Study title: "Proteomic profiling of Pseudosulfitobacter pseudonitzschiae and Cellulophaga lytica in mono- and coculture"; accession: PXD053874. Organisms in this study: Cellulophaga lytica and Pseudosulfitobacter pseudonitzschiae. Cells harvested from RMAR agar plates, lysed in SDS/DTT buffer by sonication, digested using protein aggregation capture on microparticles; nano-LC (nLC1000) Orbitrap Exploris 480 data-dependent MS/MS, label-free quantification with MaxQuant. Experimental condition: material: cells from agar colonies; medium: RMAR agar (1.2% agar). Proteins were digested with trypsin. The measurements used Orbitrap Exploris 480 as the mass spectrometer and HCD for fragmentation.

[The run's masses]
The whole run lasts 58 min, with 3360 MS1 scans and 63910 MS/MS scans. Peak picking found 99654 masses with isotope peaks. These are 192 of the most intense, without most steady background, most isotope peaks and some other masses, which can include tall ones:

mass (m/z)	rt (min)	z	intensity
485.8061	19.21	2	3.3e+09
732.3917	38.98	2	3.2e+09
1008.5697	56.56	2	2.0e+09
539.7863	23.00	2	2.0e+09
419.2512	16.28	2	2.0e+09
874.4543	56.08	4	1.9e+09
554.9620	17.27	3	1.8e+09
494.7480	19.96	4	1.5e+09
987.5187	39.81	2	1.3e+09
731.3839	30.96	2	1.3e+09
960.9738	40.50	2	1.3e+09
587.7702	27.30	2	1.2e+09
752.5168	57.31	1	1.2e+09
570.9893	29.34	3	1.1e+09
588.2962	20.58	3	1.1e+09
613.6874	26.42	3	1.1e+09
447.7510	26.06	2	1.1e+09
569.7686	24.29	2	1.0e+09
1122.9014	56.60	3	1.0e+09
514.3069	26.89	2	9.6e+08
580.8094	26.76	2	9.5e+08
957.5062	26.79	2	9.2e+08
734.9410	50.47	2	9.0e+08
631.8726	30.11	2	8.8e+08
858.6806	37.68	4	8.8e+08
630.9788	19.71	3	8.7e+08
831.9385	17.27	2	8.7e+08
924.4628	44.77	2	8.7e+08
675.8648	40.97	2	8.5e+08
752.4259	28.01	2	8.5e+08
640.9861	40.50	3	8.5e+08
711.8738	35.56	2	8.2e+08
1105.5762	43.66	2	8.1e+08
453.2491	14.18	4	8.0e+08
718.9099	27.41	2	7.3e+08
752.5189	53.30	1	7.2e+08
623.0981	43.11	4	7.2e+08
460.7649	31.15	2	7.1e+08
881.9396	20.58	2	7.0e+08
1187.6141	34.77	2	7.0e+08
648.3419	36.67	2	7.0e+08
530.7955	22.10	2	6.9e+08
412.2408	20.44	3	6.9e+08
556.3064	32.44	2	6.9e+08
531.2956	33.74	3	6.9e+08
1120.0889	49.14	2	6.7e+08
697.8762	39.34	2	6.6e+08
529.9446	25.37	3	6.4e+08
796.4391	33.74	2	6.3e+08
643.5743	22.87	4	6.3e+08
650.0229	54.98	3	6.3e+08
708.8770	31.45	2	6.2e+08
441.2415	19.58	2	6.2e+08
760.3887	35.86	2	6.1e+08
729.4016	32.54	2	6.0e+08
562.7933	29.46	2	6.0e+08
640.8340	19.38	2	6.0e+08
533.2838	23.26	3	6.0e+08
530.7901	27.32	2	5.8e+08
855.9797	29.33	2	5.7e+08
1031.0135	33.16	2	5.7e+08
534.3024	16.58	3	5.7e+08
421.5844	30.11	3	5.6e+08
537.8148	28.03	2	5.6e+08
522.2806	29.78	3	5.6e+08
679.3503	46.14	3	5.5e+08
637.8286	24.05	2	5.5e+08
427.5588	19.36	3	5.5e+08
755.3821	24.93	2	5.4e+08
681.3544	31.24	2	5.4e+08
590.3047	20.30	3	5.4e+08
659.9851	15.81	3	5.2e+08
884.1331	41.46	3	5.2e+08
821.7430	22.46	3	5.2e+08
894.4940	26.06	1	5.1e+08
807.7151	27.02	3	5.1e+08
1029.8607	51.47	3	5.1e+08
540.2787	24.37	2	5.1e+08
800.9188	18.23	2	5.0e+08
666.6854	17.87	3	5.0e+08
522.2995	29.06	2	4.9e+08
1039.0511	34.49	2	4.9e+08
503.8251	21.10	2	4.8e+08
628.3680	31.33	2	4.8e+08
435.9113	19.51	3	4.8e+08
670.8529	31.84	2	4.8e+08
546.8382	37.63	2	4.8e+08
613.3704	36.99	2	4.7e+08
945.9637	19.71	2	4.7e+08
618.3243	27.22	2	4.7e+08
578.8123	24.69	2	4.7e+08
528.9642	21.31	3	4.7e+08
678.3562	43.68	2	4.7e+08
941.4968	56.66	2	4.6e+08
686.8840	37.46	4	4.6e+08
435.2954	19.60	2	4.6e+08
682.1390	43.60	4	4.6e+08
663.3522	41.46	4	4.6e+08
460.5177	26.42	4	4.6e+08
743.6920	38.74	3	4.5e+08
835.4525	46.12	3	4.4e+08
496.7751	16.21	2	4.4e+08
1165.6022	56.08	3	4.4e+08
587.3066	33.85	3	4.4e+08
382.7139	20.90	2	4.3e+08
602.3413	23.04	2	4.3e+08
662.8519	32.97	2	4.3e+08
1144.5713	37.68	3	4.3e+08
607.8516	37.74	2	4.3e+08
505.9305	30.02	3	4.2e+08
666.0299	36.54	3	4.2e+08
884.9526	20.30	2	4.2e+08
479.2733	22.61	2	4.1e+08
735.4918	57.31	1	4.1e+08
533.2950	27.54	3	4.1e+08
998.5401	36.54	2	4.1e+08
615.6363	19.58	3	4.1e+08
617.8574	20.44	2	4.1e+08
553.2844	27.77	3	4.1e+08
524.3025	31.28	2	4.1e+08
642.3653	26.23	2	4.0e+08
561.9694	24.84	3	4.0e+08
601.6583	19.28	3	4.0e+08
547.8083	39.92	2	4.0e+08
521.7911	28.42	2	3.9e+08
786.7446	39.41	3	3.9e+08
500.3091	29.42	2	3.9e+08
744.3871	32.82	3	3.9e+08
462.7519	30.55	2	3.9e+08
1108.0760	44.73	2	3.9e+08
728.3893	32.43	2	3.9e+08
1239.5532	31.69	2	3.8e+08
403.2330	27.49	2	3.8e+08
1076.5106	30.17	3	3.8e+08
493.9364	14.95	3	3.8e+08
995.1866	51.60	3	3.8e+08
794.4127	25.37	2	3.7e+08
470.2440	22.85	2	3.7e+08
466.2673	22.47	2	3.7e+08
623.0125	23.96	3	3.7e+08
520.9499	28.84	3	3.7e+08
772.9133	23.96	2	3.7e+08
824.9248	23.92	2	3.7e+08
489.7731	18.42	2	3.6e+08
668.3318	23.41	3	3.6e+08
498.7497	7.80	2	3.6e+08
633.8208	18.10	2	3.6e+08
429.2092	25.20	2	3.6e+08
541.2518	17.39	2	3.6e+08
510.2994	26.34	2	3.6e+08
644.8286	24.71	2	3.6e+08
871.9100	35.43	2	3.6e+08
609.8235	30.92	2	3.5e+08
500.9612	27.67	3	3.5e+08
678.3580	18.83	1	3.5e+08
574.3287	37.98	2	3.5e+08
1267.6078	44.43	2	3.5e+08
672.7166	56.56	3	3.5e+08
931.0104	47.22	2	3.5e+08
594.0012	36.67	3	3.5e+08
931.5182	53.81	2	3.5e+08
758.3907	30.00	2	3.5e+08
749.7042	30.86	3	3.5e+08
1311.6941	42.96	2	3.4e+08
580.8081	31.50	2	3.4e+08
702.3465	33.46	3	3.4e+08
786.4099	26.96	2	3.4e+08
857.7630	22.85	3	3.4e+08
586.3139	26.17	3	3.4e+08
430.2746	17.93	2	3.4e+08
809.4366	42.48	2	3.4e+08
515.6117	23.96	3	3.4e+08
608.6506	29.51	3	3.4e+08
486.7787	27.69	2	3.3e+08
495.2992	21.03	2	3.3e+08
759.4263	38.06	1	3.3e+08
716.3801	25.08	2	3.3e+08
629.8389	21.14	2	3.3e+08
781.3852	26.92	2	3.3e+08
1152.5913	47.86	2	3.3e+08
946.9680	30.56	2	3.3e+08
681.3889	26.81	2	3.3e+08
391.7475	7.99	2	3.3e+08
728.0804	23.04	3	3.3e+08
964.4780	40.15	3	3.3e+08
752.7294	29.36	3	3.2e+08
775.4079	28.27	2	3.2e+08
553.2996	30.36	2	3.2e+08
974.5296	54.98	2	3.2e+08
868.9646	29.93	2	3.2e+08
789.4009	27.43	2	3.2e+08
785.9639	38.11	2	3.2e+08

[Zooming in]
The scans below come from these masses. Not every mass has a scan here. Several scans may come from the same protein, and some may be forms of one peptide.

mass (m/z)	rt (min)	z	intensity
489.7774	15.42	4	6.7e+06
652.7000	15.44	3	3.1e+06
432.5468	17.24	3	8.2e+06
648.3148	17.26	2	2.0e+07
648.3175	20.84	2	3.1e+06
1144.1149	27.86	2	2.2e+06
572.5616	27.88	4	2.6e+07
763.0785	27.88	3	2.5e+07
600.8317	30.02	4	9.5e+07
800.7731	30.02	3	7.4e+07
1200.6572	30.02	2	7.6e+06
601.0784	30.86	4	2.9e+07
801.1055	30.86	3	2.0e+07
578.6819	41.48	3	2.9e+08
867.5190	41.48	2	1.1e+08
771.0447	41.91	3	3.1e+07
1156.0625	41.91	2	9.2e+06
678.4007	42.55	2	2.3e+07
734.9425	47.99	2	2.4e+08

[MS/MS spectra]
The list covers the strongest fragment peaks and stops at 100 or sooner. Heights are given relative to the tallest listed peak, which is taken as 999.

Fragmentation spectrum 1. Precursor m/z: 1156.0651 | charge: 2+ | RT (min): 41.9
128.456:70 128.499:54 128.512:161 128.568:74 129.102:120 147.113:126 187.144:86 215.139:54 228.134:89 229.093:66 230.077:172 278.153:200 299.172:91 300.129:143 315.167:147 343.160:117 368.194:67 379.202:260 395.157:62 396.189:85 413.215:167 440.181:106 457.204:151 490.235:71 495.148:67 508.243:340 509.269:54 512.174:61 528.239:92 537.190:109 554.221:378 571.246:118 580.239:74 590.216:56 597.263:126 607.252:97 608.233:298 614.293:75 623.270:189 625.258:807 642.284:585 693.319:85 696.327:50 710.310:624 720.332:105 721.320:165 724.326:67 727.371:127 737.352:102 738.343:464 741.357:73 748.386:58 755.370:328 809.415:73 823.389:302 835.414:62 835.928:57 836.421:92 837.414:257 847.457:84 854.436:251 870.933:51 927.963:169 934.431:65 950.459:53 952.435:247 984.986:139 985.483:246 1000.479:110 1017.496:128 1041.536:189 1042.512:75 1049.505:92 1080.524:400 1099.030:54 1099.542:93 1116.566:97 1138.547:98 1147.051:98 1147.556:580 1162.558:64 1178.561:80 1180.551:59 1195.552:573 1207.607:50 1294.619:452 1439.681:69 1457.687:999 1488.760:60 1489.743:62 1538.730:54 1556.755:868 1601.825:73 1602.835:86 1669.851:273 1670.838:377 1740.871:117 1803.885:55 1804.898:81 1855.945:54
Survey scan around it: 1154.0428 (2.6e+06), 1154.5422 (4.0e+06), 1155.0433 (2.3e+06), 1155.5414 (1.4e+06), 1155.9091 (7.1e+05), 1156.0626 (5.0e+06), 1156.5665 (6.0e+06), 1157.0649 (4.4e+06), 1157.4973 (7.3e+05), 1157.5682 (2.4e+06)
Possible peptides:
1. GGDLNNAIVYVDKEISDETMK (0.99)
Source protein: Multifunctional fusion protein (fabZ, F0RCQ3)
Annotation:
mz,ion
147.113,y1
278.153,y2
379.202,y3
508.243,y4
623.270,y5
710.310,y6
823.389,y7
952.435,y8
1080.524,y9
1195.552,y10
1294.619,y11
1457.687,y12
1556.755,y13
1669.851,y14
835.414,y14++
1740.871,y15
870.933,y15++
927.963,y16++
984.986,y17++
1041.536,y18++
1099.030,y19++
230.077,b3
343.160,b4
457.204,b5
571.246,b6
642.284,b7
755.370,b8
854.436,b9
1017.496,b10
1116.566,b11
1601.825,b15
1803.885,b17
129.102,y1-H2O
490.235,y4-H2O
934.431,y8-H2O
1439.681,y12-H2O
720.332,y12-H2O++
1538.730,y13-H2O
440.181,b5-NH3
554.221,b6-NH3
625.258,b7-NH3
737.352,b8-H2O
738.343,b8-NH3
836.421,b9-H2O
837.414,b9-NH3
1000.479,b10-NH3
1099.542,b11-NH3
1670.838,b16-H2O
835.928,b16-H2O++
315.167,a4
614.293,a7
727.371,a8
1147.051,prec-H2O++
1147.556,prec-NH3++
228.134,internal LN
229.093,internal NN
299.172,internal NAI
300.129,internal NNA
413.215,internal LNNA
985.483,y17++ iso1
1602.835,b15 iso1
1804.898,b17 iso1

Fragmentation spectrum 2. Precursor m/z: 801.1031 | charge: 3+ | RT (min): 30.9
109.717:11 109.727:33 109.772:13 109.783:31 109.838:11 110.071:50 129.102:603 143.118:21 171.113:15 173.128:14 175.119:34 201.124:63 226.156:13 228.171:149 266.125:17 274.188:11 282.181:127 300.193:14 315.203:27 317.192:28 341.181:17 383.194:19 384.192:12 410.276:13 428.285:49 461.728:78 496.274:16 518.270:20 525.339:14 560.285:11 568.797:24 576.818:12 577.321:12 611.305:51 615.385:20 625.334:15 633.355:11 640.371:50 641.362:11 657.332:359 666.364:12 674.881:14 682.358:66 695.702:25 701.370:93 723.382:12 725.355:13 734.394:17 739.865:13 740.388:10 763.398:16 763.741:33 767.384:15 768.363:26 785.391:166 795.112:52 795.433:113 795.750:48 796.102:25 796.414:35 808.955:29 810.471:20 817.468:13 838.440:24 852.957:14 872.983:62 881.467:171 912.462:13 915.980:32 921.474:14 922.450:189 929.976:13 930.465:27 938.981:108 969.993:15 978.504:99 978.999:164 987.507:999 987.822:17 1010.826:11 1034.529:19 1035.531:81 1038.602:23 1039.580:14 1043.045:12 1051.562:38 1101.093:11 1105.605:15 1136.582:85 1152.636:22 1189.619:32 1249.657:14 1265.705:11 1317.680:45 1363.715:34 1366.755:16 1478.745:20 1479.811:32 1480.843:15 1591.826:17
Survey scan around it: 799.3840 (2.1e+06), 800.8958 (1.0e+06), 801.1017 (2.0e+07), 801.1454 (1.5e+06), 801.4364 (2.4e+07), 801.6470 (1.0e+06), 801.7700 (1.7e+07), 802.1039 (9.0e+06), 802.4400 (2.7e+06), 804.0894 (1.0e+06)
Possible peptides:
1. LSVKPN(deam)GILDNLTLHQPNEAAR (0.99)
Source protein: Multifunctional fusion protein (fabZ, F0RCQ3)
Annotation:
mz,ion
175.119,y1
317.192,y3
560.285,y5
657.332,y6
785.391,y7
922.450,y8
461.728,y8++
1035.531,y9
518.270,y9++
1136.582,y10
568.797,y10++
1249.657,y11
625.334,y11++
1363.715,y12
682.358,y12++
1478.745,y13
739.865,y13++
1591.826,y14
796.414,y14++
852.957,y15++
881.467,y16++
938.981,y17++
987.507,y18++
1051.562,y19++
701.370,y19+++
1101.093,y20++
734.394,y20+++
201.124,b2
300.193,b3
428.285,b4
525.339,b5
640.371,b6
810.471,b8
1038.602,b10
1152.636,b11
576.818,b11++
1265.705,b12
633.355,b12++
1366.755,b13
808.955,b15++
872.983,b16++
1043.045,b19++
767.384,y7-H2O
768.363,y7-NH3
384.192,y7-H2O++
929.976,y17-H2O++
930.465,y17-NH3++
978.504,y18-H2O++
978.999,y18-NH3++
282.181,b3-H2O
410.276,b4-H2O
674.881,b13-H2O++
1034.529,b19-NH3++
173.128,a2
795.112,prec-H2O+++
795.433,prec-NH3+++
143.118,internal GI-CO
171.113,internal GI
226.156,internal KP
228.171,internal VK
266.125,internal HQ
315.203,internal SVK
341.181,internal KPN(deam)
383.194,internal PN(deam)GI
496.274,internal PN(deam)GIL
611.305,internal PN(deam)GILD
110.071,Imm-H
577.321,b11++ iso1

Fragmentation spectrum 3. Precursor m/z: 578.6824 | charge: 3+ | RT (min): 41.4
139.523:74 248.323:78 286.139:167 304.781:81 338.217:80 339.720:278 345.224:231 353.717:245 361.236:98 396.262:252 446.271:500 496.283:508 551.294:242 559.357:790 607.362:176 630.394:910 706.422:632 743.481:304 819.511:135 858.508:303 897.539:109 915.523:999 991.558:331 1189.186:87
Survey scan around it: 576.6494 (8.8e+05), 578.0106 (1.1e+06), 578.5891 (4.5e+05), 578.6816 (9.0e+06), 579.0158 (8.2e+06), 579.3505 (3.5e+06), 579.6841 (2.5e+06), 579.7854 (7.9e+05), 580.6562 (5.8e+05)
Possible peptides:
1. HKLLDVIGDLALTGIR (0.99)
Source protein: Multifunctional fusion protein (fabZ, F0RCQ3)
Annotation:
mz,ion
345.224,y3
446.271,y4
559.357,y5
630.394,y6
743.481,y7
858.508,y8
915.523,y9
607.362,b5
706.422,b6
353.717,b6++
819.511,b7
991.558,b9
496.283,b9++
361.236,b3-H2O
286.139,internal IGD

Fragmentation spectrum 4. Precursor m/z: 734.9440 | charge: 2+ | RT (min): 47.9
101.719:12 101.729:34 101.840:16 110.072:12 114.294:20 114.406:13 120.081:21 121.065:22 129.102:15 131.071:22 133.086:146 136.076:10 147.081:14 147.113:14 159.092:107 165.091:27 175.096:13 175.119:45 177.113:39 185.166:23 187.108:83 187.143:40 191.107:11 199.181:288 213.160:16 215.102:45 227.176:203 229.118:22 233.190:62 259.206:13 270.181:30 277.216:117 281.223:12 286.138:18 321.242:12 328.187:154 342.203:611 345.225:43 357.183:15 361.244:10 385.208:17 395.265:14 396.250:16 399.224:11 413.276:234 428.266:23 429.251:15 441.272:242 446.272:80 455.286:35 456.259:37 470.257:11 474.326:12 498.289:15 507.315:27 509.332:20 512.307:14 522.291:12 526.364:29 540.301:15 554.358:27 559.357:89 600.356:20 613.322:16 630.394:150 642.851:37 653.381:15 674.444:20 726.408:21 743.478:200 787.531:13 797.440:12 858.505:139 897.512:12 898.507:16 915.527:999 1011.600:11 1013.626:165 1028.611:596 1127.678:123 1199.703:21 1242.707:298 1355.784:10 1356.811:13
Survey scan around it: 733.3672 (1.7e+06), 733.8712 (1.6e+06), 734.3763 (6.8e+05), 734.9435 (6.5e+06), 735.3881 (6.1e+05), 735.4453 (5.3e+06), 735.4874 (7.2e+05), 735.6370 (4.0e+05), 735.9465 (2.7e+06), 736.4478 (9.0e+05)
Relative to scan 3, this peptide measures about 265.15 Da lighter. Shared peaks include scan 3's y3, y4, y5, y6, y7, y8 and y9. Shifted by that mass: that scan's b5 to 342.203 (b3 here), b6 to 441.272 (b4 here), b7 to 554.358 (b5 here), b9 to 726.408 (b7 here).
Possible peptides:
1. LLDVIGDLALTGIR (0.99)
Source protein: Multifunctional fusion protein (fabZ, F0RCQ3)
Annotation:
mz,ion
175.119,y1
345.225,y3
446.272,y4
559.357,y5
630.394,y6
743.478,y7
858.505,y8
915.527,y9
1028.611,y10
1127.678,y11
1242.707,y12
1355.784,y13
227.176,b2
342.203,b3
441.272,b4
554.358,b5
726.408,b7
428.266,y4-H2O
429.251,y4-NH3
897.512,y9-H2O
898.507,y9-NH3
199.181,a2
413.276,a4
526.364,a5
185.166,internal VI-CO
187.108,internal DV-CO
213.160,internal VI
215.102,internal DV
229.118,internal LD
270.181,internal VIG
286.138,internal IGD
328.187,internal LDV
385.208,internal DVIG
399.224,internal IGDL

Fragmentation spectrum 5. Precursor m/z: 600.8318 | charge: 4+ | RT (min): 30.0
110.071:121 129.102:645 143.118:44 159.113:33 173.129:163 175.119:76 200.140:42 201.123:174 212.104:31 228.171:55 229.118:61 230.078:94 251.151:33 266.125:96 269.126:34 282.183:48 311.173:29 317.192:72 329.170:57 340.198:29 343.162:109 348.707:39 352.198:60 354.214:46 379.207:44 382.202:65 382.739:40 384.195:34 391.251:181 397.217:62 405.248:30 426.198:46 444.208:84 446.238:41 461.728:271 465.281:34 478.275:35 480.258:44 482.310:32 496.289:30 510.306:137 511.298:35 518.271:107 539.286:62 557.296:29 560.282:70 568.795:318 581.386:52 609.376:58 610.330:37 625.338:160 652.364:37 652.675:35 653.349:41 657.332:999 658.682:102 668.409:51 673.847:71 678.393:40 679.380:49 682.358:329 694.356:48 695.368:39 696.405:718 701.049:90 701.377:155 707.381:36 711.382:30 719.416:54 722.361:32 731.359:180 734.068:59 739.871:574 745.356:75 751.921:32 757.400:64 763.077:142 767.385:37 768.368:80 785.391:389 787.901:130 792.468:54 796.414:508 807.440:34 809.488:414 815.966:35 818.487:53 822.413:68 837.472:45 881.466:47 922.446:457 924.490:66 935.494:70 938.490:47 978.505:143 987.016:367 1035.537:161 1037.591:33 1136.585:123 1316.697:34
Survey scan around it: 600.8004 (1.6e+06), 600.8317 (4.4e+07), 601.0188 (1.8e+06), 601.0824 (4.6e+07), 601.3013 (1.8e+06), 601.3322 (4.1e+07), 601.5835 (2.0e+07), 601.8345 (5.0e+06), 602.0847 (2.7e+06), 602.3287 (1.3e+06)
Compared with scan 2, this peptide measures about 0.99 Da lighter. Shared peaks include scan 2's y9++, y10, y10++, y11++, y12++, y13++, y14++ and y16++. Moved by the same mass, divided by the ion's charge: that scan's b8 to 809.488, b10 to 1037.591, y17++ to 938.490, y18++ to 987.016, y19+++ to 701.049.
Possible peptides:
1. LSVKPNGILDNLTLHQPNEAAR (0.99)
Source protein: Multifunctional fusion protein (fabZ, F0RCQ3)
Annotation:
mz,ion
175.119,y1
317.192,y3
446.238,y4
560.282,y5
657.332,y6
329.170,y6++
785.391,y7
922.446,y8
461.728,y8++
1035.537,y9
518.271,y9++
1136.585,y10
568.795,y10++
625.338,y11++
682.358,y12++
739.871,y13++
796.414,y14++
881.466,y16++
938.490,y17++
987.016,y18++
701.049,y19+++
734.068,y20+++
763.077,y21+++
201.123,b2
696.405,b7
348.707,b7++
809.488,b8
405.248,b8++
1037.591,b10
652.364,b18+++
767.385,y7-H2O
768.368,y7-NH3
384.195,y7-H2O++
673.847,y12-NH3++
731.359,y13-NH3++
787.901,y14-NH3++
978.505,y18-NH3++
282.183,b3-H2O
678.393,b7-H2O
679.380,b7-NH3
792.468,b8-NH3
173.129,a2
668.409,a7
212.104,internal PN
228.171,internal VK
229.118,internal LD
230.078,internal DN
251.151,internal LH
266.125,internal HQ
269.126,internal PNG
340.198,internal KPN
343.162,internal LDN
352.198,internal TLH
379.207,internal LHQ
397.217,internal KPNG
444.208,internal DNLT
465.281,internal LTLH
480.258,internal TLHQ
110.071,Imm-H
701.377,y19+++ iso1

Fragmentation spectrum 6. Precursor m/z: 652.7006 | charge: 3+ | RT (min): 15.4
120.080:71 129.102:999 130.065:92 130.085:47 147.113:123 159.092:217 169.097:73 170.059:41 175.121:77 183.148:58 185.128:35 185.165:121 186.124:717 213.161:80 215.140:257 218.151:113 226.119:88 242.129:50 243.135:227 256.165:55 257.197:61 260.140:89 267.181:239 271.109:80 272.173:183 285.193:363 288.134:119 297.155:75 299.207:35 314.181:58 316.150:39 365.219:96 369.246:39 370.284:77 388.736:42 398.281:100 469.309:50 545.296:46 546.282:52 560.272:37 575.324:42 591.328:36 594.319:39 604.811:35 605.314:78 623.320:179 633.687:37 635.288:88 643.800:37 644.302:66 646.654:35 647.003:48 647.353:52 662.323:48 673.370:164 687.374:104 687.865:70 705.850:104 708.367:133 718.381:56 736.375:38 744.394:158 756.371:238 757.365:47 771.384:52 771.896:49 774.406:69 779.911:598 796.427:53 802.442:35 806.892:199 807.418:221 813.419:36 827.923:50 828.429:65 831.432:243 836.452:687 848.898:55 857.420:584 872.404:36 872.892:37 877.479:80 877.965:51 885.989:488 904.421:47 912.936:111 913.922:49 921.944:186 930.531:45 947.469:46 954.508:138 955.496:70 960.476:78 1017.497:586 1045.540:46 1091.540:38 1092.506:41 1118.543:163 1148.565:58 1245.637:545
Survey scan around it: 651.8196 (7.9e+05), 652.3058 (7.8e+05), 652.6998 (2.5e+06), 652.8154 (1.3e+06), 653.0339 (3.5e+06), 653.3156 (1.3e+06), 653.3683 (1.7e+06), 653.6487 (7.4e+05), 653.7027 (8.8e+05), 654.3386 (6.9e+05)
Possible peptides:
1. GKVIANKPGHFVNTQFAK (0.99)
Source protein: Multifunctional fusion protein (fabZ, F0RCQ3)
Annotation:
mz,ion
147.113,y1
218.151,y2
365.219,y3
594.319,y5
708.367,y6
954.508,y8
546.282,y9++
1148.565,y10
1245.637,y11
623.320,y11++
687.374,y12++
744.394,y13++
779.911,y14++
836.452,y15++
885.989,y16++
186.124,b2
285.193,b3
398.281,b4
469.309,b5
575.324,b11++
796.427,b15++
129.102,y1-H2O
130.085,y1-NH3
771.384,y14-NH3++
827.923,y15-NH3++
877.479,y16-NH3++
169.097,b2-NH3
267.181,b3-H2O
673.370,b13-NH3++
257.197,a3
370.284,a4
185.128,internal IA
185.165,internal VI-CO
213.161,internal VI
314.181,internal ANK
120.080,Imm-F
828.429,y15-NH3++ iso1
Another precursor seems to contribute: WTGEGTSNTVPR, charge 2, m/z 652.82; its peaks: y1 175.121, y2 272.173, b2 288.134, y7 774.406, y8 831.432, y9 960.476, y10 1017.497, y11 1118.543

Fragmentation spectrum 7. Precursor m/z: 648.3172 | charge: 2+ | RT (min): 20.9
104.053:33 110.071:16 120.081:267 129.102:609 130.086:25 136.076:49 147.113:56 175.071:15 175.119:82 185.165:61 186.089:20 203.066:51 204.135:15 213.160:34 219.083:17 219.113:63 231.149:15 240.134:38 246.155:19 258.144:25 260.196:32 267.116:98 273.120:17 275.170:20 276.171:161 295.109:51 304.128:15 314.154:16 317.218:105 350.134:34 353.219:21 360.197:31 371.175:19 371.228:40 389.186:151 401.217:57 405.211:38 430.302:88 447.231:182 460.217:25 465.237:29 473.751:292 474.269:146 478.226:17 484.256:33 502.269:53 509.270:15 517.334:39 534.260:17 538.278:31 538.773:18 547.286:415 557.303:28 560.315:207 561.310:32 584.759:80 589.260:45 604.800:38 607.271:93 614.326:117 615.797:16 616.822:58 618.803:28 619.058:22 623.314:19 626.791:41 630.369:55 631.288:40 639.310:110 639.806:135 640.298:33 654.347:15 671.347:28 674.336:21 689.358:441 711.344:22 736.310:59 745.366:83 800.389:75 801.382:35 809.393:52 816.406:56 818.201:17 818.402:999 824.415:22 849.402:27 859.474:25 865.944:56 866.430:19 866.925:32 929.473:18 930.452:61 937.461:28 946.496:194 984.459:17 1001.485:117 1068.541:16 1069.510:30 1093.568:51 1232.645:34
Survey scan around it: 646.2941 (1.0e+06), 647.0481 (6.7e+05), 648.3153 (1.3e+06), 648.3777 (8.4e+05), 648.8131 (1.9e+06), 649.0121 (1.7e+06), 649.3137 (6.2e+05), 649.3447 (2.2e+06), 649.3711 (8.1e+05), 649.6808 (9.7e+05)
Possible peptides:
1. SDFKEEISNAR (0.99)
Source protein: Multifunctional fusion protein (fabZ, F0RCQ3)
Annotation:
mz,ion
175.119,y1
246.155,y2
360.197,y3
447.231,y4
560.315,y5
689.358,y6
818.402,y7
946.496,y8
473.751,y8++
1093.568,y9
547.286,y9++
604.800,y10++
203.066,b2
350.134,b3
478.226,b4
607.271,b5
736.310,b6
849.402,b7
671.347,y6-H2O
800.389,y7-H2O
929.473,y8-NH3
465.237,y8-NH3++
538.278,y9-H2O++
538.773,y9-NH3++
460.217,b4-H2O
589.260,b5-H2O
175.071,a2
639.310,prec-H2O++
639.806,prec-NH3++
186.089,internal NA
240.134,internal KE-H2O
258.144,internal KE
273.120,internal SNA
276.171,internal FK
405.211,internal FKE
534.260,internal FKEE
120.081,Imm-F

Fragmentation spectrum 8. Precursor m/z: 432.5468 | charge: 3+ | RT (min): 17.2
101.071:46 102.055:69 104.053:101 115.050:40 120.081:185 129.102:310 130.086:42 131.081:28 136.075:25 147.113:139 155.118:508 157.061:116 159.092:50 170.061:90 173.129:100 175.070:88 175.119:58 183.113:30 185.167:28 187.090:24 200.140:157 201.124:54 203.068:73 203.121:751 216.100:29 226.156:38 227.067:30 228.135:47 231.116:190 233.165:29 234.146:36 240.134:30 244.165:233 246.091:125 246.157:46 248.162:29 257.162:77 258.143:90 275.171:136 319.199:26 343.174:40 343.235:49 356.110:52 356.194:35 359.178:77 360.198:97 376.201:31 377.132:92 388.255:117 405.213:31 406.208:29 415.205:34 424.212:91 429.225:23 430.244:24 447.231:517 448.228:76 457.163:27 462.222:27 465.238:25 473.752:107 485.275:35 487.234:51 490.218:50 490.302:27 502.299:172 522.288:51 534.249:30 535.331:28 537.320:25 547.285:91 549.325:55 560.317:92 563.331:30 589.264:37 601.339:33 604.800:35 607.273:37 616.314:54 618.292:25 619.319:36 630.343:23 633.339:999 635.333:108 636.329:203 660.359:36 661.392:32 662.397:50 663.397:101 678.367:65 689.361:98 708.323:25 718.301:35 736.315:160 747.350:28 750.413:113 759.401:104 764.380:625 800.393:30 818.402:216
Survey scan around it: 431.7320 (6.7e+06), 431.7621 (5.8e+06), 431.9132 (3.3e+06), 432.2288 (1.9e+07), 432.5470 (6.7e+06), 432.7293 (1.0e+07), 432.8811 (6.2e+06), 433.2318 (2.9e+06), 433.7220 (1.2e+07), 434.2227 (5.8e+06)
Same neutral mass as scan 7, in a different charge state, but 4 min earlier. The peaks in common include scan 7's y3, y4, y5, y6, y7, y8++, y9++ and y10++.
Possible peptides:
1. SDFKEEISNAR (0.99)
Source protein: Multifunctional fusion protein (fabZ, F0RCQ3)
Annotation:
mz,ion
175.119,y1
246.157,y2
360.198,y3
447.231,y4
560.317,y5
689.361,y6
818.402,y7
473.752,y8++
547.285,y9++
604.800,y10++
203.068,b2
607.273,b5
736.315,b6
343.174,y3-NH3
429.225,y4-H2O
800.393,y7-H2O
465.238,y8-NH3++
589.264,b5-H2O
718.301,b6-H2O
175.070,a2
708.323,a6
405.213,internal FKE
102.055,Imm-E
120.081,Imm-F

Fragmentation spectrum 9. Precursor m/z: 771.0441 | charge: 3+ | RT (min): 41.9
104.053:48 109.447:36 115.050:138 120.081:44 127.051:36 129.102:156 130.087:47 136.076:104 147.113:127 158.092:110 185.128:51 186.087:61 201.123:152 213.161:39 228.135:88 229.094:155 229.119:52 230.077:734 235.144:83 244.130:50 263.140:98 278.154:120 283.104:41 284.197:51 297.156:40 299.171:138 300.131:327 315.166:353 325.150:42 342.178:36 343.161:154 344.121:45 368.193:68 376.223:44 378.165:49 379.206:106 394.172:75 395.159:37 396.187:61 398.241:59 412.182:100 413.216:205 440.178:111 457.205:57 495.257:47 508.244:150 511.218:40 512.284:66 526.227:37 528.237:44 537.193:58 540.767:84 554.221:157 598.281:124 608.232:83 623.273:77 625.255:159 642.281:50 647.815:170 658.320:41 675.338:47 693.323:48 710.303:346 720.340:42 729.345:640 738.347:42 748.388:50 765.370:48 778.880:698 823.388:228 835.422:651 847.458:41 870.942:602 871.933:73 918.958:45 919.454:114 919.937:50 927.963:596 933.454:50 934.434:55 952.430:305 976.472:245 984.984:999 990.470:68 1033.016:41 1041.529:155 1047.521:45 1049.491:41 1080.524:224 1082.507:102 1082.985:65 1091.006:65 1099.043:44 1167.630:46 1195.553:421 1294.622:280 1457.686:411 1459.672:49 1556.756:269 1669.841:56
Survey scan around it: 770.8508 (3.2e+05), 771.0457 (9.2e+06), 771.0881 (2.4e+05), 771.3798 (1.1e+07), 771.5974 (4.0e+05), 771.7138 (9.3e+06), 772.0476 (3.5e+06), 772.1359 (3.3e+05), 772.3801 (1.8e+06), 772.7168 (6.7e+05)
The same neutral mass as scan 1, at another charge and at about the same time. The peaks in common include that scan's y13, y14, y14++, y15++, y16++, y17++, y18++ and y19++.
Possible peptides:
1. GGDLNNAIVYVDKEISDETMK (0.99)
Source protein: Multifunctional fusion protein (fabZ, F0RCQ3)
Annotation:
mz,ion
147.113,y1
278.154,y2
379.206,y3
508.244,y4
623.273,y5
710.303,y6
823.388,y7
952.430,y8
1080.524,y9
540.767,y9++
1195.553,y10
598.281,y10++
1294.622,y11
647.815,y11++
1457.686,y12
729.345,y12++
1556.756,y13
778.880,y13++
1669.841,y14
835.422,y14++
870.942,y15++
927.963,y16++
984.984,y17++
1041.529,y18++
1099.043,y19++
115.050,b2
230.077,b3
343.161,b4
457.205,b5
642.281,b7
129.102,y1-H2O
130.087,y1-NH3
720.340,y12-H2O++
918.958,y16-H2O++
919.454,y16-NH3++
976.472,y17-NH3++
1033.016,y18-NH3++
325.150,b4-H2O
440.178,b5-NH3
554.221,b6-NH3
625.255,b7-NH3
738.347,b8-NH3
315.166,a4
765.370,prec-NH3+++
158.092,internal NA-CO
185.128,internal AI
186.087,internal NA
201.123,internal IS
213.161,internal IV
228.135,internal LN
229.094,internal NN
229.119,internal DL
235.144,internal VY-CO
244.130,internal DK
263.140,internal VY
284.197,internal AIV
299.171,internal NAI
300.131,internal NNA
342.178,internal LNN
376.223,internal IVY
378.165,internal YVD
398.241,internal NAIV
413.216,internal LNNA
104.053,Imm-M
136.076,Imm-Y

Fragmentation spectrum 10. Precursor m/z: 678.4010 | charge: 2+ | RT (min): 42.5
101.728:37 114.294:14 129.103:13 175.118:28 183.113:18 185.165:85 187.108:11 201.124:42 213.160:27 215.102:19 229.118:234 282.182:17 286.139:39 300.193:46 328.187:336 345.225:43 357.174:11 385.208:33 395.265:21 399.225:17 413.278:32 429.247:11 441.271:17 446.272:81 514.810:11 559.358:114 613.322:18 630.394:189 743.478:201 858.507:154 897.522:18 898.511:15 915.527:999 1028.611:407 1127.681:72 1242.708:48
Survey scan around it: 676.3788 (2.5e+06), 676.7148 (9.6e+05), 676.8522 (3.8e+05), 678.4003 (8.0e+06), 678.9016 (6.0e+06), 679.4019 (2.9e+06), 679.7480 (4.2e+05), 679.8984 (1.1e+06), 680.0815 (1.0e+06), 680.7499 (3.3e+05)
Relative to scan 4, the neutral mass is about 113.09 Da lighter. The peaks in common include scan 4's y5, y6, y7, y8, y9, y10, y11 and y12. Shifted by that mass: that scan's b3 to 229.118 (b2 here), b4 to 328.187 (b3 here), b5 to 441.271 (b4 here), b7 to 613.322 (b6 here).
Possible peptides:
1. LDVIGDLALTGIR (0.99)
Source protein: Multifunctional fusion protein (fabZ, F0RCQ3)
Annotation:
mz,ion
175.118,y1
345.225,y3
446.272,y4
559.358,y5
630.394,y6
743.478,y7
858.507,y8
915.527,y9
1028.611,y10
514.810,y10++
1127.681,y11
1242.708,y12
229.118,b2
328.187,b3
441.271,b4
613.322,b6
429.247,y4-NH3
897.522,y9-H2O
201.124,a2
300.193,a3
413.278,a4
185.165,internal VI-CO
187.108,internal DV-CO
213.160,internal VI
215.102,internal DV
286.139,internal IGD
385.208,internal DVIG
399.225,internal IGDL

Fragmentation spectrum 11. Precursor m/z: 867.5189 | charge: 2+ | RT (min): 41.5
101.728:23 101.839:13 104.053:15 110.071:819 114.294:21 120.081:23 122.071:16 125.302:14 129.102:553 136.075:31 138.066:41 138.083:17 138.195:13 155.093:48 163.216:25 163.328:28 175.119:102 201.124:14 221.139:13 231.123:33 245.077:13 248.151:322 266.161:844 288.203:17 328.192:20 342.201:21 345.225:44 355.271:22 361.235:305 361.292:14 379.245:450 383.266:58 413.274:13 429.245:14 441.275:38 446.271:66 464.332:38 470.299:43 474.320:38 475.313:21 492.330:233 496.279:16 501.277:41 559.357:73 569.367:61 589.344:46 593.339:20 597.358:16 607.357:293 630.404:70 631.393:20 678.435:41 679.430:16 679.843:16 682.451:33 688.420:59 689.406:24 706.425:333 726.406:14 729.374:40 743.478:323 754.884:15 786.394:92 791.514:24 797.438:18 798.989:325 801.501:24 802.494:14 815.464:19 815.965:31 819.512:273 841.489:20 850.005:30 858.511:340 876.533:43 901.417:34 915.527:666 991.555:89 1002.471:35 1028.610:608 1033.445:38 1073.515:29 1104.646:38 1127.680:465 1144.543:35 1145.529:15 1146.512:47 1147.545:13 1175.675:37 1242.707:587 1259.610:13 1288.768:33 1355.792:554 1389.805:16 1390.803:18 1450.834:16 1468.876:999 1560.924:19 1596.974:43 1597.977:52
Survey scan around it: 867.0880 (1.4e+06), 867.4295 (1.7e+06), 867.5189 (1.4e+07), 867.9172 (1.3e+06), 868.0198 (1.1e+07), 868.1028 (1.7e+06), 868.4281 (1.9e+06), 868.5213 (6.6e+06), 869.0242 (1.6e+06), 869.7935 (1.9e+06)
The same neutral mass as scan 3, in a different charge state and at about the same time. Recurring here: that scan's b9, b9++, y3, y4, y5, y7, y8 and y9.
Possible peptides:
1. HKLLDVIGDLALTGIR (0.99)
Source protein: Multifunctional fusion protein (fabZ, F0RCQ3)
Annotation:
mz,ion
175.119,y1
288.203,y2
345.225,y3
446.271,y4
559.357,y5
743.478,y7
858.511,y8
915.527,y9
1028.610,y10
1127.680,y11
1242.707,y12
1355.792,y13
1468.876,y14
1596.974,y15
798.989,y15++
266.161,b2
379.245,b3
492.330,b4
607.357,b5
706.425,b6
819.512,b7
876.533,b8
991.555,b9
496.279,b9++
1104.646,b10
1175.675,b11
1288.768,b12
1389.805,b13
429.245,y4-NH3
248.151,b2-H2O
361.235,b3-H2O
474.320,b4-H2O
589.344,b5-H2O
688.420,b6-H2O
801.501,b7-H2O
464.332,a4
678.435,a6
791.514,a7
342.201,internal LLD
355.271,internal KLL
441.275,internal LLDV
470.299,internal KLLD
110.071,Imm-H
1390.803,b13 iso1
1597.977,y15 iso1

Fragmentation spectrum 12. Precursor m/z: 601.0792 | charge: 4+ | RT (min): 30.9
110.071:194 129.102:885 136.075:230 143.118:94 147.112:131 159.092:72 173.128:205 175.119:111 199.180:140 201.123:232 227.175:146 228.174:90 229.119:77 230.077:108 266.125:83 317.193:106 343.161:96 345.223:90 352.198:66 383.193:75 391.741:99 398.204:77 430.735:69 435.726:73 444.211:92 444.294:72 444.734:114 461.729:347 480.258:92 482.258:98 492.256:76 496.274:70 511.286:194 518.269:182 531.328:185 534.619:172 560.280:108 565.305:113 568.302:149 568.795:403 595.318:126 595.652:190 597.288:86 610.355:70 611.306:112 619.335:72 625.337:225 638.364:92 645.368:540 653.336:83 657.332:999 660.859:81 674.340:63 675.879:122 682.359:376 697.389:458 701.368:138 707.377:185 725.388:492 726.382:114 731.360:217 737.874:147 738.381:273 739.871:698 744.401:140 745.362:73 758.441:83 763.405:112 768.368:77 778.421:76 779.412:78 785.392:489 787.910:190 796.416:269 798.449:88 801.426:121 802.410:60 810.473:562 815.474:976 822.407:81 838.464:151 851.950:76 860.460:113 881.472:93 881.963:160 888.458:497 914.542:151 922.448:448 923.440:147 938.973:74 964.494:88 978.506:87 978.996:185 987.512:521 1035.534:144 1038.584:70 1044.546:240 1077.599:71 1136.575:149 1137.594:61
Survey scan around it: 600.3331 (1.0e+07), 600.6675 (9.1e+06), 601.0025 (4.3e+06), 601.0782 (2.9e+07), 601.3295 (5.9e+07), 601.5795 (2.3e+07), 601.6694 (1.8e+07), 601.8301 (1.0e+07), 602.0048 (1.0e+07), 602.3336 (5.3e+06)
Same neutral mass as scan 2, in a different charge state and at about the same time. The peaks in common include scan 2's y11++, y12++, y13++, y14++, y16++, y17++, y18++ and y19+++.
Possible peptides:
1. LSVKPN(deam)GILDNLTLHQPNEAAR (0.95)
Source protein: Multifunctional fusion protein (fabZ, F0RCQ3)
Annotation:
mz,ion
175.119,y1
317.193,y3
560.280,y5
657.332,y6
785.392,y7
922.448,y8
461.729,y8++
1035.534,y9
518.269,y9++
1136.575,y10
568.795,y10++
625.337,y11++
682.359,y12++
739.871,y13++
796.416,y14++
881.472,y16++
938.973,y17++
987.512,y18++
701.368,y19+++
763.405,y21+++
201.123,b2
697.389,b7
810.473,b8
1038.584,b10
768.368,y7-NH3
731.360,y13-NH3++
978.506,y18-H2O++
978.996,y18-NH3++
511.286,b10-NH3++
568.302,b11-NH3++
173.128,a2
199.180,internal IL-CO
227.175,internal IL
229.119,internal LD
230.077,internal DN
266.125,internal HQ
343.161,internal LDN
352.198,internal TLH
383.193,internal PN(deam)GI
398.204,internal KPN(deam)G
444.211,internal DNLT
480.258,internal TLHQ
496.274,internal PN(deam)GIL
611.306,internal PN(deam)GILD
110.071,Imm-H

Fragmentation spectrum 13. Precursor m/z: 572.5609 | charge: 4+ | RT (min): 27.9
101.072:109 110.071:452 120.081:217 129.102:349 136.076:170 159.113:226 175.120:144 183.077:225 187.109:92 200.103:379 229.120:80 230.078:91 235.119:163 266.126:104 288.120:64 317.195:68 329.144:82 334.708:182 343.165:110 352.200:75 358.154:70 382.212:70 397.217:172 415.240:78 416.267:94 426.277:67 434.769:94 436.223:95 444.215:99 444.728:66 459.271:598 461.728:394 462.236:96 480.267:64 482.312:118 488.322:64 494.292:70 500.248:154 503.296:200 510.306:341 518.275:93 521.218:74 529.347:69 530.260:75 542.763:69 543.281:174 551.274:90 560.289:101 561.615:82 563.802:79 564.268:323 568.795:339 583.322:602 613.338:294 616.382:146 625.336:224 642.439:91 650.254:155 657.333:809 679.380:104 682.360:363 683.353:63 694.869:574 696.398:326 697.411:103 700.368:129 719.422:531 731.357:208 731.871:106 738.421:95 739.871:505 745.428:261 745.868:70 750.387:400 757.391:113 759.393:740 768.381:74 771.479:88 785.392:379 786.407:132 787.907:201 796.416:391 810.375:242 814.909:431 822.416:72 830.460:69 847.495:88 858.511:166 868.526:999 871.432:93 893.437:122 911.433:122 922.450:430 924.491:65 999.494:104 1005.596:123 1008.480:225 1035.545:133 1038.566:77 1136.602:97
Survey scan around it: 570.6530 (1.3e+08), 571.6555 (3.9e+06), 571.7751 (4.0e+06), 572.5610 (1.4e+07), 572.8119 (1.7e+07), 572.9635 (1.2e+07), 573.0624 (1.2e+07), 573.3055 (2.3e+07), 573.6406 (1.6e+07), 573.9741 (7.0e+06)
Compared with scan 5, this peptide measures about 113.08 Da lighter. The peaks in common include that scan's y9, y9++, y10, y10++, y11++, y12++, y13++ and y14++. Moved by the same mass: scan 5's b7 to 583.322 (b6 here), b8 to 696.398 (b7 here).
Possible peptides:
1. SVKPNGILDNLTLHQPNEAAR (0.99)
Source protein: Multifunctional fusion protein (fabZ, F0RCQ3)
Annotation:
mz,ion
175.120,y1
317.195,y3
560.289,y5
657.333,y6
785.392,y7
922.450,y8
461.728,y8++
1035.545,y9
518.275,y9++
1136.602,y10
568.795,y10++
625.336,y11++
682.360,y12++
739.871,y13++
796.416,y14++
187.109,b2
583.322,b6
696.398,b7
1038.566,b10
731.357,y13-NH3++
787.907,y14-NH3++
679.380,b7-NH3
159.113,a2
343.165,internal LDN
352.200,internal TLH
382.212,internal PNGI
101.072,Imm-Q
110.071,Imm-H

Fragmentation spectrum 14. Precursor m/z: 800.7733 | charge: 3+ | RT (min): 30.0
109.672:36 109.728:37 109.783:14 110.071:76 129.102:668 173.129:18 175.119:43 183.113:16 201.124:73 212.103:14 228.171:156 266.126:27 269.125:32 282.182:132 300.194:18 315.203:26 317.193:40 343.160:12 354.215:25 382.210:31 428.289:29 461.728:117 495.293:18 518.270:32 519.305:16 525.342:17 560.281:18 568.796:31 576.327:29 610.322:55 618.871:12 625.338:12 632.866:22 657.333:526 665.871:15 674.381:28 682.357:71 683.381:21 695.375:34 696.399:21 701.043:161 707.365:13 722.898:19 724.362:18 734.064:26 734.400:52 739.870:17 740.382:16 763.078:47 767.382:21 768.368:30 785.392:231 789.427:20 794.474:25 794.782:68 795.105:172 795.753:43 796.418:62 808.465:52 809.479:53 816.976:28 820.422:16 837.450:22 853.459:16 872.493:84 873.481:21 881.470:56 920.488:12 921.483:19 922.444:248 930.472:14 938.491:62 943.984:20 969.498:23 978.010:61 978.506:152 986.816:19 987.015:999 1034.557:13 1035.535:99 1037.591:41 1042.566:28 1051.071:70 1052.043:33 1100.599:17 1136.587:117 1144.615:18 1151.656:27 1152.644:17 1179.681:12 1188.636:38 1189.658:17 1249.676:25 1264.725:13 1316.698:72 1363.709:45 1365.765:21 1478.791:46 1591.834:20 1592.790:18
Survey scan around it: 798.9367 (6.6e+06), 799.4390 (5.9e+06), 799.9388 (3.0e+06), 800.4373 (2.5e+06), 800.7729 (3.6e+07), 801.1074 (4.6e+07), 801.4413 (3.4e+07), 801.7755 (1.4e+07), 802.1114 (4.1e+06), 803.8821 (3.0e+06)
Same neutral mass as scan 5, at another charge and at about the same time. Recurring here: scan 5's y13++, y14++, y16++, y17++, y18++, y19+++, y20+++ and y21+++.
Possible peptides:
1. LSVKPNGILDNLTLHQPNEAAR (0.99)
Source protein: Multifunctional fusion protein (fabZ, F0RCQ3)
Annotation:
mz,ion
175.119,y1
317.193,y3
560.281,y5
657.333,y6
785.392,y7
922.444,y8
461.728,y8++
1035.535,y9
518.270,y9++
1136.587,y10
568.796,y10++
1249.676,y11
625.338,y11++
1363.709,y12
682.357,y12++
739.870,y13++
1591.834,y14
796.418,y14++
881.470,y16++
938.491,y17++
987.015,y18++
1051.071,y19++
701.043,y19+++
1100.599,y20++
734.064,y20+++
763.078,y21+++
201.124,b2
300.194,b3
428.289,b4
525.342,b5
696.399,b7
809.479,b8
1037.591,b10
519.305,b10++
1151.656,b11
576.327,b11++
1264.725,b12
632.866,b12++
1365.765,b13
683.381,b13++
808.465,b15++
872.493,b16++
1042.566,b19++
767.382,y7-H2O
768.368,y7-NH3
978.010,y18-H2O++
978.506,y18-NH3++
183.113,b2-H2O
282.182,b3-H2O
674.381,b13-H2O++
173.129,a2
794.782,prec-H2O+++
795.105,prec-NH3+++
212.103,internal PN
228.171,internal VK
266.126,internal HQ
269.125,internal PNG
315.203,internal SVK
343.160,internal LDN
382.210,internal PNGI
495.293,internal PNGIL
610.322,internal PNGILD
110.071,Imm-H
734.400,y20+++ iso1

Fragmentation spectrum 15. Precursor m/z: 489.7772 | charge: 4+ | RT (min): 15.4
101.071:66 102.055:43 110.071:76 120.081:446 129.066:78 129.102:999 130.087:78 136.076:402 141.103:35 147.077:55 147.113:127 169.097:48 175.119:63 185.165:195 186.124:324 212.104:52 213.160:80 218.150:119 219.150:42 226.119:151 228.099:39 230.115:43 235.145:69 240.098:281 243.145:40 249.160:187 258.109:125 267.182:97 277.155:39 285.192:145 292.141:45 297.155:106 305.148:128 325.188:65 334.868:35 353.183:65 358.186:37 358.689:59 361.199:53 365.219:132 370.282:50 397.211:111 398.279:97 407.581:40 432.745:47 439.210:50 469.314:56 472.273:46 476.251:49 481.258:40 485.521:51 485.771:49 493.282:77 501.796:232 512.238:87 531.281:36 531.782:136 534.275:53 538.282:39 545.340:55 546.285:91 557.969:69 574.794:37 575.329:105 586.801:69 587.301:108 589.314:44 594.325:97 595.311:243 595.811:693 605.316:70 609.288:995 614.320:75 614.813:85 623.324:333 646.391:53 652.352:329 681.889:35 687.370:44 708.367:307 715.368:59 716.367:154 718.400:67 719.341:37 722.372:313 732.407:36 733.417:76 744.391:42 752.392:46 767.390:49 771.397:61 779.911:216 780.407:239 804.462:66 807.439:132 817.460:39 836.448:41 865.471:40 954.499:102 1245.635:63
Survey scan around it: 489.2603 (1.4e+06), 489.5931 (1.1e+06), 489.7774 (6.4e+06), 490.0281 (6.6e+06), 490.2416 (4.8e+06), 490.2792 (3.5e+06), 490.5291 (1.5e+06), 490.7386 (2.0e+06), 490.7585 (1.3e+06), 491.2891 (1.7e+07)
The same neutral mass as scan 6, at another charge and at about the same time. The peaks in common include scan 6's y8, y9++, y11, y11++, y12++, y13++, y14++ and y15++.
Possible peptides:
1. GKVIANKPGHFVNTQFAK (0.99)
Source protein: Multifunctional fusion protein (fabZ, F0RCQ3)
Annotation:
mz,ion
147.113,y1
218.150,y2
365.219,y3
493.282,y4
594.325,y5
708.367,y6
807.439,y7
954.499,y8
546.285,y9++
574.794,y10++
1245.635,y11
623.324,y11++
687.370,y12++
744.391,y13++
779.911,y14++
836.448,y15++
557.969,y15+++
186.124,b2
285.192,b3
398.279,b4
469.314,b5
501.796,b10++
334.868,b10+++
575.329,b11++
681.889,b13++
732.407,b14++
129.102,y1-H2O
130.087,y1-NH3
476.251,y4-NH3
614.320,y11-H2O++
614.813,y11-NH3++
771.397,y14-NH3++
169.097,b2-NH3
267.182,b3-H2O
370.282,a4
485.521,prec-NH3++++
292.141,internal PGH
439.210,internal PGHF
538.282,internal PGHFV
101.071,Imm-Q
110.071,Imm-H
120.081,Imm-F
485.771,prec-NH3++++ iso1
780.407,y14++ iso1
Another precursor seems to contribute: EQLPDYSK, charge 2, m/z 490.24; its peaks: b2 258.109, y3 397.211, y4 512.238, y5 609.288, y6 722.372

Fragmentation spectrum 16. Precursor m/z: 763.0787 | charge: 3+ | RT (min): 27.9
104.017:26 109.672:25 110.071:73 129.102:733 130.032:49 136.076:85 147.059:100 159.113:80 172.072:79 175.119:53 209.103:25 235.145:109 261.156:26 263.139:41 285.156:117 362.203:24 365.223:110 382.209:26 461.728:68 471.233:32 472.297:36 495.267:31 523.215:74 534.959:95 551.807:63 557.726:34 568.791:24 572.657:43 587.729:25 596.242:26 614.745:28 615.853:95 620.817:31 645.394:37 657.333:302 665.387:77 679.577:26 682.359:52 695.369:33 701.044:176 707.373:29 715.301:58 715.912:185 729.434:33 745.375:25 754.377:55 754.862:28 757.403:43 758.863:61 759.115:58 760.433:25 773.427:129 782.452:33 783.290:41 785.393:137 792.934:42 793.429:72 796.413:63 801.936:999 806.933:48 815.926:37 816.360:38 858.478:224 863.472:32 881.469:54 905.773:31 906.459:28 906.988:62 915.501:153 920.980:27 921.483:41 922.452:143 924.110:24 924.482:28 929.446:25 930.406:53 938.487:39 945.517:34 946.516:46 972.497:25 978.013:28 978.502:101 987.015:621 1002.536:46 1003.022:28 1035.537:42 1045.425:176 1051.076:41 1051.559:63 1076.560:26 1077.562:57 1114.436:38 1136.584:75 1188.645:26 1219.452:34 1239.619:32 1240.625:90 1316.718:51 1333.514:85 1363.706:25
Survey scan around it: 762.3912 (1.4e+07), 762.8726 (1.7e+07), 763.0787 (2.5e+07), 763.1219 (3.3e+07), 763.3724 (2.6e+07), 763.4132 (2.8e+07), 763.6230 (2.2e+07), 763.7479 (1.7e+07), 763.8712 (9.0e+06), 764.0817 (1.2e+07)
The same neutral mass as scan 13, at another charge and at about the same time. Shared peaks include that scan's y7, y8, y8++, y9, y10, y10++, y12++ and y14++.
Possible peptides:
1. SVKPNGILDNLTLHQPNEAAR (0.99)
Source protein: Multifunctional fusion protein (fabZ, F0RCQ3)
Annotation:
mz,ion
175.119,y1
657.333,y6
785.393,y7
922.452,y8
461.728,y8++
1035.537,y9
1136.584,y10
568.791,y10++
1363.706,y12
682.359,y12++
796.413,y14++
881.469,y16++
938.487,y17++
987.015,y18++
701.044,y19+++
978.013,y18-H2O++
978.502,y18-NH3++
159.113,a2
757.403,prec-NH3+++
285.156,internal NGI
382.209,internal PNGI
110.071,Imm-H

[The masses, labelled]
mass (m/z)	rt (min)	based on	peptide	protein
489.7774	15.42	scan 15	GKVIANKPGHFVNTQFAK	fabZ
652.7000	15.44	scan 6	GKVIANKPGHFVNTQFAK	fabZ
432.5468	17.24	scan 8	SDFKEEISNAR	fabZ
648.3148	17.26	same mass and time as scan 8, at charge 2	SDFKEEISNAR	fabZ
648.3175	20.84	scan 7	SDFKEEISNAR	fabZ
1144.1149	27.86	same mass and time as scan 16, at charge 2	SVKPNGILDNLTLHQPNEAAR	fabZ
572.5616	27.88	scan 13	SVKPNGILDNLTLHQPNEAAR	fabZ
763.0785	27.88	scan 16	SVKPNGILDNLTLHQPNEAAR	fabZ
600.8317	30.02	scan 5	LSVKPNGILDNLTLHQPNEAAR	fabZ
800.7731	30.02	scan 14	LSVKPNGILDNLTLHQPNEAAR	fabZ
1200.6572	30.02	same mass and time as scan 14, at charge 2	LSVKPNGILDNLTLHQPNEAAR	fabZ
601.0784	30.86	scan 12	LSVKPN(deam)GILDNLTLHQPNEAAR	fabZ
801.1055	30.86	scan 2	LSVKPN(deam)GILDNLTLHQPNEAAR	fabZ
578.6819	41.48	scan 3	HKLLDVIGDLALTGIR	fabZ
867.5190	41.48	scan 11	HKLLDVIGDLALTGIR	fabZ
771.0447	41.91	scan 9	GGDLNNAIVYVDKEISDETMK	fabZ
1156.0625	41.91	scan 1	GGDLNNAIVYVDKEISDETMK	fabZ
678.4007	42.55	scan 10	LDVIGDLALTGIR	fabZ
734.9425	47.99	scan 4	LLDVIGDLALTGIR	fabZ

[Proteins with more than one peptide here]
- Scans 1, 2, 3, 4, 5, 6, 7, 8, 9, 10, 11, 12, 13, 14, 15 and 16: 8 peptides of Multifunctional fusion protein (fabZ, F0RCQ3). These scans cover residues 183-193, 212-232, 243-280 and 283-300 of its 467 residues.